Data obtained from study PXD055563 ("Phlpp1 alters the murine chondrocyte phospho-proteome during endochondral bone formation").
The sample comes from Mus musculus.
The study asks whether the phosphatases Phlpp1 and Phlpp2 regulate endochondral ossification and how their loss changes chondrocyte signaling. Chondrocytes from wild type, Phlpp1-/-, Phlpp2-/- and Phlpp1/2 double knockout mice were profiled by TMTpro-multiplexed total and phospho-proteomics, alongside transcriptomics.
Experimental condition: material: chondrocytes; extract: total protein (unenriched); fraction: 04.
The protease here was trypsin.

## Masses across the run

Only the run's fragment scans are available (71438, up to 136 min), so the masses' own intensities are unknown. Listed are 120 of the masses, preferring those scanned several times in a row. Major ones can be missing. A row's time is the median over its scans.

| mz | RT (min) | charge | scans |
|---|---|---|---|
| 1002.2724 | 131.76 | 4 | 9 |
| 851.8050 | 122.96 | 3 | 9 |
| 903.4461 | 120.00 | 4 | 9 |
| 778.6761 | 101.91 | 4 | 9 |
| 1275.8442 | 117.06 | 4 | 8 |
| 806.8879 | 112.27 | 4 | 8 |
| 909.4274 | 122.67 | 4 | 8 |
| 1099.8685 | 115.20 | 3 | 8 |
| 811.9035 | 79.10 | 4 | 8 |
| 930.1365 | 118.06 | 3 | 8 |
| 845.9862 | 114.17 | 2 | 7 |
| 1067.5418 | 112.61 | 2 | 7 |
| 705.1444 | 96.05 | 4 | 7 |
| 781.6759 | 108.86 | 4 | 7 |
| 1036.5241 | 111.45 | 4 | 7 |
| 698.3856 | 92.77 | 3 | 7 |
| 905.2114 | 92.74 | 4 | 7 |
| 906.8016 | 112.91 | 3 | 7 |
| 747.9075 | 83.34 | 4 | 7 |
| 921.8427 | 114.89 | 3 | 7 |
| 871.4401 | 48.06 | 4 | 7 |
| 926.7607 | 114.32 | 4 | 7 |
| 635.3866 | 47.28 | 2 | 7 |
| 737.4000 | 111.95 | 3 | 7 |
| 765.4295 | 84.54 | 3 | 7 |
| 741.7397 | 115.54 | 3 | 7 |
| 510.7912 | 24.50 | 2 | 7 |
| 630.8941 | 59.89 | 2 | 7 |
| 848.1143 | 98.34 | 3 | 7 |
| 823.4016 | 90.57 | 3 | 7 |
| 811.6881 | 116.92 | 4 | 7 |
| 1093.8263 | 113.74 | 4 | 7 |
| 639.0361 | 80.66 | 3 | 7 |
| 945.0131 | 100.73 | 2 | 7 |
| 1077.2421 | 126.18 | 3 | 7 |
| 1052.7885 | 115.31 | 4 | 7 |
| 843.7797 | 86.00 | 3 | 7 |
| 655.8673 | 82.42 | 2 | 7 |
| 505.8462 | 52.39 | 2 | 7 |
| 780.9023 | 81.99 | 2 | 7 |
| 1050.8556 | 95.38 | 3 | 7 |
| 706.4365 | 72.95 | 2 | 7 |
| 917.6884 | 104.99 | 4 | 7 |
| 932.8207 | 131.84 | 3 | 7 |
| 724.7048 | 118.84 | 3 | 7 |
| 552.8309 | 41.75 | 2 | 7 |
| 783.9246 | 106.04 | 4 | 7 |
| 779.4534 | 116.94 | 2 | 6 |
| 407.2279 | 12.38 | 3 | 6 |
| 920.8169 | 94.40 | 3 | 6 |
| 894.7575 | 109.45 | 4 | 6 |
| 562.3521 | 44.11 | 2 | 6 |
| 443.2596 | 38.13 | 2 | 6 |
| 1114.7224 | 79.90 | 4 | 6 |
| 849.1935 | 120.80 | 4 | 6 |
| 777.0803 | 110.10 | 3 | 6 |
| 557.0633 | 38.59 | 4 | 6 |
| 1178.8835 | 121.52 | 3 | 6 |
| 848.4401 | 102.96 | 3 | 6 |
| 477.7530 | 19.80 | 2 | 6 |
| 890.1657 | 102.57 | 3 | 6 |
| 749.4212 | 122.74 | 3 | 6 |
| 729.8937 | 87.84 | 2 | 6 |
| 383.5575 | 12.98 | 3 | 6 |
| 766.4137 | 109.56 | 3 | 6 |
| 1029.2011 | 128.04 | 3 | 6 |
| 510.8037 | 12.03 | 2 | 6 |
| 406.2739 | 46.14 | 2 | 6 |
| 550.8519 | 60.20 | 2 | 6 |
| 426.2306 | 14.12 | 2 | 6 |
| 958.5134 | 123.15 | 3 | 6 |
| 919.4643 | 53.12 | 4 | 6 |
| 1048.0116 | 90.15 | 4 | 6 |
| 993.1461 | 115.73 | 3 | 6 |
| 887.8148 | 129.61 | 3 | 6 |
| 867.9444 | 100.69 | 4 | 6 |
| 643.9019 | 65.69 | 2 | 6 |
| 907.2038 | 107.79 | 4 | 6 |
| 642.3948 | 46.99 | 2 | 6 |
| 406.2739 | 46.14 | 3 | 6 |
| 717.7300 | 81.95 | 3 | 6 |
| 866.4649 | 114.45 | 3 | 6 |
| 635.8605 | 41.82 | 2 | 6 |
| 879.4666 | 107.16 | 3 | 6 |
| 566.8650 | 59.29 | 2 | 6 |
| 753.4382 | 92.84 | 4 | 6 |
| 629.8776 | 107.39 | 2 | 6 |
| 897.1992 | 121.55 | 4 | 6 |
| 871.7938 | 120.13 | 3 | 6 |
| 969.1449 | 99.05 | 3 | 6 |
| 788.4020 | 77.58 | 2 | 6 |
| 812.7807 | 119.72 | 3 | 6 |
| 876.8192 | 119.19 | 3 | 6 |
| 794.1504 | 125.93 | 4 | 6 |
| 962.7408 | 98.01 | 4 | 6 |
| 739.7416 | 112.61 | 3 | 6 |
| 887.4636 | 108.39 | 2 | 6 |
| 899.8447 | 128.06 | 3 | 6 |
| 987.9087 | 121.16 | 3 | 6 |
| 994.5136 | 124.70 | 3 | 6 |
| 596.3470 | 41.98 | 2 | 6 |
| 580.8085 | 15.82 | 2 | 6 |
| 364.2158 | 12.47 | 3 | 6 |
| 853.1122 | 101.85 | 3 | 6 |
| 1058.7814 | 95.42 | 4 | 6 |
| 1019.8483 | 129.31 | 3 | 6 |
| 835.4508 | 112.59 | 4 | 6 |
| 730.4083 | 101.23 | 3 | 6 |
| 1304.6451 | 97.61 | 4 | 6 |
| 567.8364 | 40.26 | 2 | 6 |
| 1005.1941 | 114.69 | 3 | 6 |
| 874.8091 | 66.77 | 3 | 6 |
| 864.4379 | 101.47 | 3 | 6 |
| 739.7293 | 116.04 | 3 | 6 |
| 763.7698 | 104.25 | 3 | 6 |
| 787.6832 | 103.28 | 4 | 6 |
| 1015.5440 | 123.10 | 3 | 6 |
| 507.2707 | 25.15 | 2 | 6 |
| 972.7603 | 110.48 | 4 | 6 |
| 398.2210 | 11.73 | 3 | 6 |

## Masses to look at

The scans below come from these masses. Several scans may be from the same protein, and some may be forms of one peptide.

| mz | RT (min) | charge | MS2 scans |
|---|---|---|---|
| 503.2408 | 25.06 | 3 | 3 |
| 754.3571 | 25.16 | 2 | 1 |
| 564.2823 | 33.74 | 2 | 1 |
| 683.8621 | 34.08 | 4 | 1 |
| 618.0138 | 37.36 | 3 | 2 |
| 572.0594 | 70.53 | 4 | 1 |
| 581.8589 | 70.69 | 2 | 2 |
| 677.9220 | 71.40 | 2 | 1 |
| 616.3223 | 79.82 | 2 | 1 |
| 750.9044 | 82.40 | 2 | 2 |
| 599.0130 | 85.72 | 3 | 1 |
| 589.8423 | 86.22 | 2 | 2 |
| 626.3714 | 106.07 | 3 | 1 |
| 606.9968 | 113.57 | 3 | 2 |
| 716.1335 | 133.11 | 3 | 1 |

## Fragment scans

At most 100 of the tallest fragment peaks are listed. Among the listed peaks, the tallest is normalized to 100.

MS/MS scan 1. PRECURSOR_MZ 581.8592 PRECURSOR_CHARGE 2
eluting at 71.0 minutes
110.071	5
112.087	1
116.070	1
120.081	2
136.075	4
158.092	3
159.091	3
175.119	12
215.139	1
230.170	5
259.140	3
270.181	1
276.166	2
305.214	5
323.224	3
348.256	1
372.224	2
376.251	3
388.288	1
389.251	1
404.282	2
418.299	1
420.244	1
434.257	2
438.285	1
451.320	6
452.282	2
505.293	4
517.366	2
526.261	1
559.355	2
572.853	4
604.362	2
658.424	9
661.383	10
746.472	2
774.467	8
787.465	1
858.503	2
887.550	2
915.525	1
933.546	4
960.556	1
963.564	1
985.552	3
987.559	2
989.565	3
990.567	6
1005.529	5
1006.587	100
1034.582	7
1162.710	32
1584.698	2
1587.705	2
Proposed sequence: [TMTpro]-AEVGLLTR
Match confidence: 90%
Could also be: [TMTpro]-AEVGILTR (5%)
The I/L forms fit the peaks equally well.
Peak assignments (top candidate):
immonium R-NH3 112.087
y1-NH3 158.092
y1 175.119
y2-NH3 259.140
internal VGL 270.181
y2 276.166
tag ion 305.214
a1 348.256
y3-NH3 372.224
b1 376.251
y3 389.251
b2 505.293
y5 559.355
precursor-H2O²⁺ 572.853
b3 604.362
y6 658.424
b4 661.383
a5 746.472
b5 774.467
y7 787.465
b6 887.550
precursor 1162.710

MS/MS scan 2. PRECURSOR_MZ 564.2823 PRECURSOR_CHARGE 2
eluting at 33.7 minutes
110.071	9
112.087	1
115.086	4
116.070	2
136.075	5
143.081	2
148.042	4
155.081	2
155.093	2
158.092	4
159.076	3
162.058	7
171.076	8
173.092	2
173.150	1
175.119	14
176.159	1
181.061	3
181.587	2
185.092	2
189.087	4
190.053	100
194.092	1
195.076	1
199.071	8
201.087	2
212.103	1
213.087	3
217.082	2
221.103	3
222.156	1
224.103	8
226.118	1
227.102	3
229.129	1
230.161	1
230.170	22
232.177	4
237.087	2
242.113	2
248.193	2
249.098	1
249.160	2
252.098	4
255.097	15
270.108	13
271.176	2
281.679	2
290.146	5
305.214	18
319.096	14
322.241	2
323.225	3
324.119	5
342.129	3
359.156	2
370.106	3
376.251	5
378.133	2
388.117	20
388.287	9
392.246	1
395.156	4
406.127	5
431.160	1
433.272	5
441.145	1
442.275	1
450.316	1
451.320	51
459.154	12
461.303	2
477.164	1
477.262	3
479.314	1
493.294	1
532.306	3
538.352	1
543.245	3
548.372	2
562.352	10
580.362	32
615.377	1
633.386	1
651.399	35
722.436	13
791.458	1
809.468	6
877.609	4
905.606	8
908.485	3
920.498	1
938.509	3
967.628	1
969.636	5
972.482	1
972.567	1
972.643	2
Proposed sequence: [Acetyl]-M[Oxidation]ESAAEK[TMTpro]
Match confidence: 99%
Peak assignments:
internal AA-CO 115.086
internal AA 143.081
internal SA 159.076
a1 162.058
internal AE-CO 173.092
internal ES-CO 189.087
b1 190.053
internal ES-H2O 199.071
internal AE 201.087
internal ES 217.082
b2-CH4SO 255.097
tag ion 305.214
b2 319.096
b3-CH4SO 342.129
internal ESAA 359.156
a3 378.133
b3-H2O 388.117
b3 406.127
y1 451.320
b4-H2O 459.154
b4 477.164
y2-H2O 562.352
y2 580.362
y3-H2O 633.386
y3 651.399
y4 722.436
y5-H2O 791.458
y5 809.468
y6-H2O 920.498
y6 938.509

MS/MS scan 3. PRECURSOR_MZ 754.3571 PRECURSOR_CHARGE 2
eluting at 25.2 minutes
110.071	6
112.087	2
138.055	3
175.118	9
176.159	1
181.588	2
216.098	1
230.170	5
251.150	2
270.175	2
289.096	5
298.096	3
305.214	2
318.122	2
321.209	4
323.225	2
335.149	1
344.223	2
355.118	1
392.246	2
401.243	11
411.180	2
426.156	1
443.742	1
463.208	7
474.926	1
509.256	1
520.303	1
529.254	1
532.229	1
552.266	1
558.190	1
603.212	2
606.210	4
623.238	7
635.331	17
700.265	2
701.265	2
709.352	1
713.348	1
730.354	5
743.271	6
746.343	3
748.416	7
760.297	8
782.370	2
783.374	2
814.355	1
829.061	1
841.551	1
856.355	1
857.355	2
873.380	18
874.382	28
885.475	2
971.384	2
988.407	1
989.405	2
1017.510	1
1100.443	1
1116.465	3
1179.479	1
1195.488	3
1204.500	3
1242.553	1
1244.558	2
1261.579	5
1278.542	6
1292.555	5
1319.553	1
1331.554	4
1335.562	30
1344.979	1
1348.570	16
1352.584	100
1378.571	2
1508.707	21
Proposed sequence: [TMTpro]-SQDLHC[Carbamidomethyl]GAC[Carbamidomethyl]R
Match confidence: 99%
Peak assignments:
immonium H 110.071
immonium R-NH3 112.087
y1 175.118
internal C[Carbamidomethyl]GA 289.096
tag ion 305.214
y2-NH3 318.122
y2 335.149
internal HC[Carbamidomethyl]G 355.118
b1 392.246
internal LHC[Carbamidomethyl] 411.180
internal HC[Carbamidomethyl]GA 426.156
y4 463.208
b2 520.303
y5-NH3 606.210
y5 623.238
b3 635.331
y6-NH3 743.271
b4 748.416
y6 760.297
y7-NH3 856.355
y7 873.380
b5 885.475
y8-NH3 971.384
y8 988.407
y8+i 989.405
y9 1116.465

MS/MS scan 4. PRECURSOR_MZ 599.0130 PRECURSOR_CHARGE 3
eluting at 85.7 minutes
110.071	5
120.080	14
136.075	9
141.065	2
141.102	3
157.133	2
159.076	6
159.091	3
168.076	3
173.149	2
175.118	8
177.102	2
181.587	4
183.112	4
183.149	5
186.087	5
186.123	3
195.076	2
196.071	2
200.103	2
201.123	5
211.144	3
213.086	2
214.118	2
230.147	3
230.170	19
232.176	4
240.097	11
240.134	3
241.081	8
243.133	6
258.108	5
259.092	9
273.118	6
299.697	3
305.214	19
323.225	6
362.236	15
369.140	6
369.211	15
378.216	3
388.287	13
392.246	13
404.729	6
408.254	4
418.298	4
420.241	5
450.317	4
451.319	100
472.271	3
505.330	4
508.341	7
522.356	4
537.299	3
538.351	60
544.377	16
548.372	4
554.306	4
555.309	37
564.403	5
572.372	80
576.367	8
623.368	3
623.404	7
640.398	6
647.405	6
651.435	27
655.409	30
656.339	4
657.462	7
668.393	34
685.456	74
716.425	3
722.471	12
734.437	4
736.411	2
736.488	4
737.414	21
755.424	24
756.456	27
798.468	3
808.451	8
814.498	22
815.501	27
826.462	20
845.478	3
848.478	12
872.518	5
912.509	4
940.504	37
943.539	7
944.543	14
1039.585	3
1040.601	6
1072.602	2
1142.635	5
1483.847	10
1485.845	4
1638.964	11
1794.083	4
Proposed sequence: [TMTpro]-SYISANVTGFK[TMTpro]
Match confidence: 99%
Peak assignments:
immonium F 120.080
immonium Y 136.075
internal SAN 273.118
y2²⁺ 299.697
tag ion 305.214
b1 392.246
y1 451.319
b2-H2O 537.299
b2 555.309
a3 640.398
y3 655.409
b3 668.393
b4-H2O 737.414
b4 755.424
y4 756.456
a5 798.468
b5-H2O 808.451
b5 826.462
a6 912.509
b6 940.504
y7 1040.601
Probable co-eluting peptide: [TMTpro]-GPLLEEQALSK[TMTpro] (3+), giving y2 538.351, b3 572.372, y3 651.435, b4 685.456, y4 722.471, b5 814.498, b6 943.539, b8 1142.635

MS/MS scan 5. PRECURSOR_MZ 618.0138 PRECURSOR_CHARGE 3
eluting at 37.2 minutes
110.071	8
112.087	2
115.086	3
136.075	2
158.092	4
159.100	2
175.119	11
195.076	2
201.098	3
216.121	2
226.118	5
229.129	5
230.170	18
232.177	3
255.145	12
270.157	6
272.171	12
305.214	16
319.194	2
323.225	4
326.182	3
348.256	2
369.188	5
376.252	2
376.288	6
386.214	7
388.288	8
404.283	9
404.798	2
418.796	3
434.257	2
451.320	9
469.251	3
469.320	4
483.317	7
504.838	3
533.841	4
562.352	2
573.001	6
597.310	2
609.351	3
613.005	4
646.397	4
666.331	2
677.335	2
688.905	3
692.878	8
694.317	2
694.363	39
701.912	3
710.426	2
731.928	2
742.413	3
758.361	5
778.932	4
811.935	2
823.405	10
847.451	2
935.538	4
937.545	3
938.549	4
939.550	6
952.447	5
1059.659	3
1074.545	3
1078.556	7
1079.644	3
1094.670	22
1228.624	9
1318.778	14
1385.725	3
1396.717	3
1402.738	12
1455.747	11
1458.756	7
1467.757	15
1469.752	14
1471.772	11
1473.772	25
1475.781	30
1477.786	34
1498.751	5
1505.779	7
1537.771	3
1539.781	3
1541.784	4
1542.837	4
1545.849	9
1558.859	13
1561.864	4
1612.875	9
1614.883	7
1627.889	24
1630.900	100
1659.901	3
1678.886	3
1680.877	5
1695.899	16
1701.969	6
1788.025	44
Proposed sequence: [TMTpro]-VK[TMTpro]EEPQM[Oxidation]NPR
Match confidence: 90%
Peak assignments:
immonium R-NH3 112.087
y1-NH3 158.092
y1 175.119
y2-NH3 255.145
y2 272.171
tag ion 305.214
y3-NH3 369.188
a1 376.288
y3 386.214
b1 404.283
b2²⁺ 418.796
y4-CH4SO 469.251
b3²⁺ 483.317
y5-CH4SO 597.310
y6-CH4SO 694.363
y6 758.361
y7-CH4SO 823.405
y8-CH4SO 952.447
b4 1094.670
b9-H2O 1659.901

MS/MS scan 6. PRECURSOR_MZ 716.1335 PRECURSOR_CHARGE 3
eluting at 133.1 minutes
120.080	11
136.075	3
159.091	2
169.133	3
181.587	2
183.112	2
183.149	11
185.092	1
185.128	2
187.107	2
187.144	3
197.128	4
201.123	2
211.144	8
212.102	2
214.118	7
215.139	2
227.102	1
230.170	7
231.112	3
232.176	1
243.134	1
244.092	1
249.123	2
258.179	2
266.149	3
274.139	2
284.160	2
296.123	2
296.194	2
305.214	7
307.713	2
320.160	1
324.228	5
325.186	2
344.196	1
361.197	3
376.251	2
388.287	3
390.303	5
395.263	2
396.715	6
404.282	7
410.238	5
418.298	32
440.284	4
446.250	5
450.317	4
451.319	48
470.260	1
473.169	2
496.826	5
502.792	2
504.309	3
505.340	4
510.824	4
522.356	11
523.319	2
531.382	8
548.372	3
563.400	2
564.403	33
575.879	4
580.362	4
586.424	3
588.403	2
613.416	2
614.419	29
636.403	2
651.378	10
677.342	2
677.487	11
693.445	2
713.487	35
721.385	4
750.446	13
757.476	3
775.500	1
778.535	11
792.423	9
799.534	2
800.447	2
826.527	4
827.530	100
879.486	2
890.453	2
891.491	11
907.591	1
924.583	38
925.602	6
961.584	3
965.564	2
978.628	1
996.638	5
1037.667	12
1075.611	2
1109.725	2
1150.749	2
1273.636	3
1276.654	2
Proposed sequence: [TMTpro]-IPVVNPLLAFTLIK[TMTpro]
Match confidence: 99%
Peak assignments:
immonium F 120.080
internal PV-CO 169.133
internal PL-CO 183.149
internal LA 185.128
internal TL-CO 187.144
internal PV 197.128
internal PL 211.144
internal NP 212.102
internal VN 214.118
internal TL 215.139
internal FT-H2O 231.112
internal FT 249.123
internal PVV 296.194
tag ion 305.214
internal AFT 320.160
internal PLL 324.228
internal NPL 325.186
a1 390.303
internal PLLA 395.263
internal PVVN 410.238
b1 418.298
y1 451.319
y2 564.403
a3 586.424
b3 614.419
y3 677.487
b4 713.487
y4 778.535
a5 799.534
b5 827.530
y5-H2O 907.591
b6 924.583
y5 925.602
y6-H2O 978.628
y6 996.638
b7 1037.667
y7 1109.725
b8 1150.749

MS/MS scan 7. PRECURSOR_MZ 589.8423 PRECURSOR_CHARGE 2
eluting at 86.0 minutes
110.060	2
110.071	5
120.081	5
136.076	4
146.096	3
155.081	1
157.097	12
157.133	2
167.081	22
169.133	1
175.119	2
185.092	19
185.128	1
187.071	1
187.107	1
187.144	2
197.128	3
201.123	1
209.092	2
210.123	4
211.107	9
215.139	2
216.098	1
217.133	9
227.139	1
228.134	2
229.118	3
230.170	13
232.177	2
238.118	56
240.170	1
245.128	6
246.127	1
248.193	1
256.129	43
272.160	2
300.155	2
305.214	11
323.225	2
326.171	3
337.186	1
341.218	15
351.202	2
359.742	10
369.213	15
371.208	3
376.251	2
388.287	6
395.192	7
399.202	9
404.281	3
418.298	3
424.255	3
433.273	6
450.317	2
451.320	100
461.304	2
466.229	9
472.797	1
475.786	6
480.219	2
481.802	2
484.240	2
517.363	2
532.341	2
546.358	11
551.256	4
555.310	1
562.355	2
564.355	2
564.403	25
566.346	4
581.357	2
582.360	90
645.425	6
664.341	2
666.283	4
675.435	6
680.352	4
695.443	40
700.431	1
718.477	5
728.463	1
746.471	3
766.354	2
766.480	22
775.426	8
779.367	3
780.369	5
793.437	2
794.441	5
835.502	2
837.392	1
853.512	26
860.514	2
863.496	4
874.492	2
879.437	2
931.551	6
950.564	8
Proposed sequence: [Acetyl]-SVPSALMK[TMTpro]
Match confidence: 99%
Peak assignments:
internal PS-CO 157.097
internal AL-CO 157.133
internal PS-H2O 167.081
internal VP-CO 169.133
internal PS 185.092
internal AL 185.128
internal VP 197.128
a2 201.123
b2-H2O 211.107
b2 229.118
internal PSA-H2O 238.118
internal PSA 256.129
internal SAL 272.160
tag ion 305.214
b3 326.171
internal PSAL 369.213
b4-H2O 395.192
y1 451.320
b5-H2O 466.229
y6²⁺ 475.786
b5 484.240
y2 582.360
y3 695.443
y4 766.480
y5-H2O 835.502
y5 853.512
y6 950.564

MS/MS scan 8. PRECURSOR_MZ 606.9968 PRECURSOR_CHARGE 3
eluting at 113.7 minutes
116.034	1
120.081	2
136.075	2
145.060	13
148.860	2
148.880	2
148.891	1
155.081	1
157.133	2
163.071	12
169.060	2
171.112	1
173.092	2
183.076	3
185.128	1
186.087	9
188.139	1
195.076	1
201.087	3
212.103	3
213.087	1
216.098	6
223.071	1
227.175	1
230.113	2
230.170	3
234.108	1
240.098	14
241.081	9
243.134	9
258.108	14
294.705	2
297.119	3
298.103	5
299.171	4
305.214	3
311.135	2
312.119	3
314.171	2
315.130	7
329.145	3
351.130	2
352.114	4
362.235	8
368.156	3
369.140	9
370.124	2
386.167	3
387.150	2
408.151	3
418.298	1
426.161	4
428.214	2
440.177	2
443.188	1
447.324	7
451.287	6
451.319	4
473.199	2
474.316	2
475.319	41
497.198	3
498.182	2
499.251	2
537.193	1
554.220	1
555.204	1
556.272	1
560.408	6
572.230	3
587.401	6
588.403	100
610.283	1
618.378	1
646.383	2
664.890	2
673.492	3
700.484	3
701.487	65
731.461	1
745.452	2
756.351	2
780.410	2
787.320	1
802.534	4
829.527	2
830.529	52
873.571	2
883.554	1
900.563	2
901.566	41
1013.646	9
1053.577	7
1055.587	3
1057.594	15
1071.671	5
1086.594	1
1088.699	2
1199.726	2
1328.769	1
Proposed sequence: [TMTpro]-GLLLEALGQEQEAGS
Match confidence: 99%
Peak assignments:
y2-H2O 145.060
internal AL-CO 157.133
y2 163.071
internal LG 171.112
internal EA-CO 173.092
internal EA-H2O 183.076
internal AL 185.128
internal GQ 186.087
internal EA 201.087
y3-H2O 216.098
internal LL 227.175
internal QE-CO 230.113
y3 234.108
internal QE-H2O 240.098
internal LE 243.134
internal QE 258.108
internal GQE-H2O 297.119
internal LGQ 299.171
tag ion 305.214
internal QEA-H2O 311.135
internal LEA 314.171
internal GQE 315.130
internal QEA 329.145
b1 362.235
internal QEQ-H2O 368.156
internal EQE-H2O 369.140
internal QEQ 386.167
internal EQE 387.150
internal LGQE 428.214
internal GQEQ 443.188
a2 447.324
y5-H2O 473.199
b2 475.319
a3 560.408
b3 588.403
a4 673.492
b4 701.487
y8-H2O 787.320
a5 802.534
b5 830.529
a6 873.571
b6-H2O 883.554
b6 901.566
b8 1071.671
b9 1199.726
b10 1328.769

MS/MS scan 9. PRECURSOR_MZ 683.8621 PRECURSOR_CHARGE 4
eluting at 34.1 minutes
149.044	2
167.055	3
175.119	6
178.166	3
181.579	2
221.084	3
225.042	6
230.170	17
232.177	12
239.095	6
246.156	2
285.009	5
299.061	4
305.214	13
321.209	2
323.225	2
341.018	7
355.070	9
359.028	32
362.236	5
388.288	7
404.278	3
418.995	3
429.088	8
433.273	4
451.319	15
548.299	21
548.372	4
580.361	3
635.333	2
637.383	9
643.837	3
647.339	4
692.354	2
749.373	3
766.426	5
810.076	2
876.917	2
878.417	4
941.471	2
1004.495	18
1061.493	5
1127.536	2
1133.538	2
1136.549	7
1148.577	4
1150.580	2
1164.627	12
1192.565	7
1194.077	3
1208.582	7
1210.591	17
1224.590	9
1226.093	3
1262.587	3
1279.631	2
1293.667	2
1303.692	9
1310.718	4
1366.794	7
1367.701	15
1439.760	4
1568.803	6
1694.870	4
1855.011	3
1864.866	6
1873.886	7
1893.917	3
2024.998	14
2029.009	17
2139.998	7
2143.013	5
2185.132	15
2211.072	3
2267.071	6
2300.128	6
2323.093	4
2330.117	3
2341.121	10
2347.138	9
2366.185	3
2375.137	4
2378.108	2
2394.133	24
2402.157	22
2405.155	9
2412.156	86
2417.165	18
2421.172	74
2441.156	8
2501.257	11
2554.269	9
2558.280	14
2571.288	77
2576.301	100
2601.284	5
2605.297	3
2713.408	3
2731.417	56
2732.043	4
Proposed sequence: [TMTpro]-GADSGGEK[TMTpro]EEGANREGEK[TMTpro]
Match confidence: 90%
Peak assignments:
tag ion 305.214
b1 362.236
b2 433.273
y1 451.319
b3 548.299
y2 580.361
b4 635.333
y3 637.383
y9²⁺ 647.339
b5 692.354
b6 749.373
y4 766.426
b7 878.417
y16²⁺ 1150.580
y8 1164.627
y9 1293.667
b8 1310.718
b9 1439.760
b10 1568.803
y11 1855.011
y15 2185.132

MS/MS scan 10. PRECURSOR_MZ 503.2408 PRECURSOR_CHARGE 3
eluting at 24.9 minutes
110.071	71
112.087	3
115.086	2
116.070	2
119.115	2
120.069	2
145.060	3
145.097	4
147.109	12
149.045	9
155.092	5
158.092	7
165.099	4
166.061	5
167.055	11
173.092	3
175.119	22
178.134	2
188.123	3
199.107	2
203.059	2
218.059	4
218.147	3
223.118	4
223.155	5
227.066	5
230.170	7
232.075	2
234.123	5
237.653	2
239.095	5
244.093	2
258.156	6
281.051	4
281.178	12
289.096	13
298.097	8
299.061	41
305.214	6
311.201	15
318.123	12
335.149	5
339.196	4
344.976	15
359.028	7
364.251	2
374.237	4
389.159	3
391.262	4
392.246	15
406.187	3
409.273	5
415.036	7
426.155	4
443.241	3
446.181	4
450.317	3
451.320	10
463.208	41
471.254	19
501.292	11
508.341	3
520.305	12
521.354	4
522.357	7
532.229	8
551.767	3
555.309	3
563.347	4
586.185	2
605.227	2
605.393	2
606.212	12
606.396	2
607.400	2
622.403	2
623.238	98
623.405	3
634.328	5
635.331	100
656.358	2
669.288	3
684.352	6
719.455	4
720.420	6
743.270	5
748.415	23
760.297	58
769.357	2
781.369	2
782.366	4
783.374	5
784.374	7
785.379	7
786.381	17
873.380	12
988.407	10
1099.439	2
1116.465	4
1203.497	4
The same neutral mass as scan 3, in a different charge state and at about the same time. Recurring here: that scan's y1, y2, y4, y5, y6, y7, y8 and y9.
Proposed sequence: [TMTpro]-SQDLHC[Carbamidomethyl]GAC[Carbamidomethyl]R
Match confidence: 99%
Peak assignments:
immonium H 110.071
immonium R-NH3 112.087
y1-NH3 158.092
y1 175.119
internal C[Carbamidomethyl]G 218.059
internal AC[Carbamidomethyl] 232.075
internal QD 244.093
internal C[Carbamidomethyl]GA 289.096
internal HC[Carbamidomethyl] 298.097
tag ion 305.214
y2-NH3 318.123
y2 335.149
a1 364.251
y3-NH3 389.159
b1 392.246
y3 406.187
internal HC[Carbamidomethyl]GA 426.155
b5²⁺ 443.241
y4-NH3 446.181
y4 463.208
b2 520.305
b7²⁺ 551.767
y5-NH3 606.212
y5 623.238
b3 635.331
a4 720.420
y6-NH3 743.270
b4 748.415
y6 760.297
y7 873.380
y8 988.407
y9-NH3 1099.439
y9 1116.465

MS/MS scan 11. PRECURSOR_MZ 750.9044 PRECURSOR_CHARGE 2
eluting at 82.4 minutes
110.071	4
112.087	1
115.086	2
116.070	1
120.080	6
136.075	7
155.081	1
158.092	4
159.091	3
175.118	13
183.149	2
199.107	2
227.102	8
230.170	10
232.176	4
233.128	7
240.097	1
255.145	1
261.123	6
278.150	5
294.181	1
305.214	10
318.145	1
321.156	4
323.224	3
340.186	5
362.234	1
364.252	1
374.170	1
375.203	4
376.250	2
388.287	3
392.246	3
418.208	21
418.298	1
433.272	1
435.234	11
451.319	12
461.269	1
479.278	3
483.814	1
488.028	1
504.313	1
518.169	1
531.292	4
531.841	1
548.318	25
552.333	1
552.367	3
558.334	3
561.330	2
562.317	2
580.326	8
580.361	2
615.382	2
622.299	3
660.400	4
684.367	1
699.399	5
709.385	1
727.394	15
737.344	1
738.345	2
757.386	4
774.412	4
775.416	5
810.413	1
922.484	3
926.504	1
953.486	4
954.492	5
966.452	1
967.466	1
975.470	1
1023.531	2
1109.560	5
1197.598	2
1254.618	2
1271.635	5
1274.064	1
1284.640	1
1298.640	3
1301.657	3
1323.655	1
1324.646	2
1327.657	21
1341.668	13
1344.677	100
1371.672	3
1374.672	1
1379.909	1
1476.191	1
Proposed sequence: [TMTpro]-SSTFPELPYR
Match confidence: 99%
Peak assignments:
immonium R-NH3 112.087
immonium F 120.080
immonium Y 136.075
y1-NH3 158.092
y1 175.118
tag ion 305.214
y2-NH3 321.156
internal PEL 340.186
a1 364.252
internal FPE 374.170
b1 392.246
y3-NH3 418.208
y3 435.234
b2-H2O 461.269
b2 479.278
y4-NH3 531.292
y4 548.318
a3 552.333
b3-H2O 562.317
b3 580.326
a4 699.399
b4-H2O 709.385
b4 727.394
y6-NH3 757.386
y6 774.412
b6 953.486
b6+i 954.492
y9 1109.560

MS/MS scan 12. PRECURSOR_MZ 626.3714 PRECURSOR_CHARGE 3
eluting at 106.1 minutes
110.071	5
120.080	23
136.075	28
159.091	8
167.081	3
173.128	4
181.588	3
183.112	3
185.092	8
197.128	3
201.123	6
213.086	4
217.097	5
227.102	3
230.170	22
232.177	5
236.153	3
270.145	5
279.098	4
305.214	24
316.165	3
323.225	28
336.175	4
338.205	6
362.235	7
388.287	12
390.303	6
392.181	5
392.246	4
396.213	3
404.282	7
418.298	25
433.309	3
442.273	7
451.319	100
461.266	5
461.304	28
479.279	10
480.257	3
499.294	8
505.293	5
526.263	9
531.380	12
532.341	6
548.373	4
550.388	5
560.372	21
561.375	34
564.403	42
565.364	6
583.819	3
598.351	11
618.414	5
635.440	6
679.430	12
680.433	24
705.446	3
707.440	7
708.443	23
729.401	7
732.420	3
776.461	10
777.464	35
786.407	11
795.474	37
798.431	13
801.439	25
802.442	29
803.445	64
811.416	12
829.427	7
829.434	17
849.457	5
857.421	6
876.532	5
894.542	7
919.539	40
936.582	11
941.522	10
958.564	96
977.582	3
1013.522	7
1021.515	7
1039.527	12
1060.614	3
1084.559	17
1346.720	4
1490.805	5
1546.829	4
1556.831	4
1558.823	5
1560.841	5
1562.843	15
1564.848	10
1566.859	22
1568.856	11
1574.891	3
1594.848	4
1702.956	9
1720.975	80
Proposed sequence: [TMTpro]-LISSVDPQFLK[TMTpro] plus a sodium ion in place of a proton (+21.982 Da), site not determined
Match confidence: 90%
Peak assignments:
immonium F 120.080
tag ion 305.214
a1 390.303
b1 418.298
y1-H2O 433.309
y1 451.319
b2 531.380
y2 564.403
b3 618.414
b4 705.446
y5 936.582
b6 941.522
y9 1346.720

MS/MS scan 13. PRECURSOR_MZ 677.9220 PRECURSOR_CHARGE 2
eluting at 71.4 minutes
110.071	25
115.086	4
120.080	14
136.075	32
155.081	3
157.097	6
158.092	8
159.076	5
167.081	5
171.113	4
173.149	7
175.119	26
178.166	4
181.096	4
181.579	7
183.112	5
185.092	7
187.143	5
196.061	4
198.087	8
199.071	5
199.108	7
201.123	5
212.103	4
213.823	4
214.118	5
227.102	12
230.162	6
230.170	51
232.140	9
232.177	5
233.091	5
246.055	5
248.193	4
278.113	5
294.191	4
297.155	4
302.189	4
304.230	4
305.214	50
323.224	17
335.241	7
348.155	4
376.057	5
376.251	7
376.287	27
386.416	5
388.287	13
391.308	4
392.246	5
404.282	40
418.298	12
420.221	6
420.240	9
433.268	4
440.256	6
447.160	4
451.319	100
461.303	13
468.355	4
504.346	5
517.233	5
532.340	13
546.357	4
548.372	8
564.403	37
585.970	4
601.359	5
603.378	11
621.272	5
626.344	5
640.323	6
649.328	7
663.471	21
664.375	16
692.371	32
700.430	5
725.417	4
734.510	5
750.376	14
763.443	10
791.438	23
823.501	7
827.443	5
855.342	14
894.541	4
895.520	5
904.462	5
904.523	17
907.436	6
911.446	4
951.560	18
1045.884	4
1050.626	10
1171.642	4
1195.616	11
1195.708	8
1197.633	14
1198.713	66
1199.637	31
Proposed sequence: [TMTpro]-VGAC[Carbamidomethyl]VLK[TMTpro]
Match confidence: 99%
Peak assignments:
tag ion 305.214
a1 376.287
b1 404.282
y1 451.319
b2 461.303
a3 504.346
b3 532.340
y2 564.403
y3 663.471
a4 664.375
b4 692.371
a5 763.443
b5 791.438
y4 823.501
y5 894.541
b6 904.523
y6 951.560

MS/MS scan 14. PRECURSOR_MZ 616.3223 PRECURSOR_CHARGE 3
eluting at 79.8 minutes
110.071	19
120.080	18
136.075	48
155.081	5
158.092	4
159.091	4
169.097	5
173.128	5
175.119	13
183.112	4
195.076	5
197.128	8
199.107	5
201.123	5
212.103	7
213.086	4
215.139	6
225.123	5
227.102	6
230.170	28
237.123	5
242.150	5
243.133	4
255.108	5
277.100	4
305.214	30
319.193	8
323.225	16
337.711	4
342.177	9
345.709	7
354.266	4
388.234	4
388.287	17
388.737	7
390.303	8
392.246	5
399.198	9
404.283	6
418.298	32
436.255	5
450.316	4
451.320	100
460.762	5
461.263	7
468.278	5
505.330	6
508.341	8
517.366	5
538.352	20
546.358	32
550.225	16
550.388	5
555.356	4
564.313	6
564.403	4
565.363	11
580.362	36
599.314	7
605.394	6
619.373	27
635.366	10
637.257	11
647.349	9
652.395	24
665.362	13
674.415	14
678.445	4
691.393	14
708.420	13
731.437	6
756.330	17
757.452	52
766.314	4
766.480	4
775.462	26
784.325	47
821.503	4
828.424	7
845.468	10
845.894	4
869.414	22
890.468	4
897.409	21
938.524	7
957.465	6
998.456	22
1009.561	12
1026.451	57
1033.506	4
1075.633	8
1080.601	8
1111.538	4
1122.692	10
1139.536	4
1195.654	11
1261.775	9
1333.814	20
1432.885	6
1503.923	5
Proposed sequence: DRYDSFIELQEK[TMTpro]
Match confidence: 99%
Peak assignments:
immonium F 120.080
immonium Y 136.075
b2-NH3 255.108
tag ion 305.214
y3-H2O²⁺ 345.709
y1 451.320
b4 550.225
y2 580.362
b5 637.257
y3-NH3 691.393
y3 708.420
a6 756.330
b6-H2O 766.314
b6 784.325
y4 821.503
a7 869.414
b7 897.409
a8 998.456
b8 1026.451
a9 1111.538
b9 1139.536

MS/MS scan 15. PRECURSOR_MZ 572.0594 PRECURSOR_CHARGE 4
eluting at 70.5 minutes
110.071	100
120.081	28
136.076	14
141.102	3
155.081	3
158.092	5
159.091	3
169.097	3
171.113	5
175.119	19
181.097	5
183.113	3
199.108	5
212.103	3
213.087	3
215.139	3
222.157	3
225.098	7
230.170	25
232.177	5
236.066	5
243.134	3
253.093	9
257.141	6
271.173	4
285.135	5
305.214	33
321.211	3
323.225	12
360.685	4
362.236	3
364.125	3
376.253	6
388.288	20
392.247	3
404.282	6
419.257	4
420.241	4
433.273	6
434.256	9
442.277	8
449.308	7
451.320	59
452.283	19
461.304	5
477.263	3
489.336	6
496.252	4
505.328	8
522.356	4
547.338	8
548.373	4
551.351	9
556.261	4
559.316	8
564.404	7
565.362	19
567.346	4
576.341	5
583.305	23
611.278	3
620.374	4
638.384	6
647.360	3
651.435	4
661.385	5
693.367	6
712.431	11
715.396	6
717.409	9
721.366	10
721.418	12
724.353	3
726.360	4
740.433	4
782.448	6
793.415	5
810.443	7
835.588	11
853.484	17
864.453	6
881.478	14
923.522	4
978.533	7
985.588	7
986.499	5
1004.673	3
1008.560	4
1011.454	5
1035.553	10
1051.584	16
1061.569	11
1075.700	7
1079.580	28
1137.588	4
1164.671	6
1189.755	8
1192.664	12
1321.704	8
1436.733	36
Proposed sequence: [TMTpro]-RDFSAPTLEDHFNK[TMTpro]
Match confidence: 99%
Peak assignments:
immonium H 110.071
immonium F 120.081
tag ion 305.214
y1 451.320
internal PTLED 556.261
b2-NH3 559.316
y2 565.362
b2 576.341
y3 712.431
a4 782.448
b4-NH3 793.415
b4 810.443
a5 853.484
b5-NH3 864.453
b5 881.478
b6 978.533
a7 1051.584
b7-H2O 1061.569
b7 1079.580
a8 1164.671
b8 1192.664
b9 1321.704
b10 1436.733

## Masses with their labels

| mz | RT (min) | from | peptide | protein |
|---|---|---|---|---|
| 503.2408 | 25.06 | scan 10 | [TMTpro]-SQDLHC[Carbamidomethyl]GAC[Carbamidomethyl]R | Cnpy2 |
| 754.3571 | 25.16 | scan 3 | [TMTpro]-SQDLHC[Carbamidomethyl]GAC[Carbamidomethyl]R | Cnpy2 |
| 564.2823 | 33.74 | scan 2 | [Acetyl]-M[Oxidation]ESAAEK[TMTpro] | Znhit6 |
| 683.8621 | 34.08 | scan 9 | [TMTpro]-GADSGGEK[TMTpro]EEGANREGEK[TMTpro] | Pbdc1 |
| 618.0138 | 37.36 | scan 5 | [TMTpro]-VK[TMTpro]EEPQM[Oxidation]NPR | Znhit6 |
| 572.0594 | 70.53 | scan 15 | [TMTpro]-RDFSAPTLEDHFNK[TMTpro] | Mfap1a |
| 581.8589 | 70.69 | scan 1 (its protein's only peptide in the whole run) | [TMTpro]-AEVGLLTR | Cemip2 (or a close relative) (rests on one peptide) |
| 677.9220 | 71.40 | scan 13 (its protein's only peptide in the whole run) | [TMTpro]-VGAC[Carbamidomethyl]VLK[TMTpro] | Prxl2b (rests on one peptide) |
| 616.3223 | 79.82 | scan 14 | DRYDSFIELQEK[TMTpro] | Farsb |
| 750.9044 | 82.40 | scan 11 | [TMTpro]-SSTFPELPYR | Farsb |
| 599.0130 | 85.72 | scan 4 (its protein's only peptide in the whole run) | [TMTpro]-SYISANVTGFK[TMTpro] | Ugcg (rests on one peptide) |
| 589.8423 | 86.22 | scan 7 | [Acetyl]-SVPSALMK[TMTpro] | Mfap1a |
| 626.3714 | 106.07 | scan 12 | [TMTpro]-LISSVDPQFLK[TMTpro] with a sodium ion in place of a proton (+21.982 Da) (unlocalised) | Pbdc1 |
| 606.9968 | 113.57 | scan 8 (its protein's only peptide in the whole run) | [TMTpro]-GLLLEALGQEQEAGS | Praf2 (rests on one peptide) |
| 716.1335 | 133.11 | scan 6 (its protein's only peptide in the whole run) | [TMTpro]-IPVVNPLLAFTLIK[TMTpro] | P4ha3 (rests on one peptide) |

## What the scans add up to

- Scans 2 and 5: 2 peptides of Box C/D snoRNA protein 1 (Znhit6, Q3UFB2). These scans cover residues 1-7 and 190-199 of its 460 residues.
- Scans 7 and 15: 2 peptides of Microfibrillar-associated protein 1A (Mfap1a, C0HKD8). These scans cover residues 2-9 and 358-371 of its 439 residues.
- Scans 9 and 12: 2 peptides of Protein PBDC1 (Pbdc1, Q9D0B6). These scans cover residues 53-63 and 181-198 of its 198 residues.
- Scans 11 and 14: 2 peptides of Phenylalanine--tRNA ligase beta subunit (Farsb, Q9WUA2). These scans cover residues 134-145 and 296-305 of its 589 residues.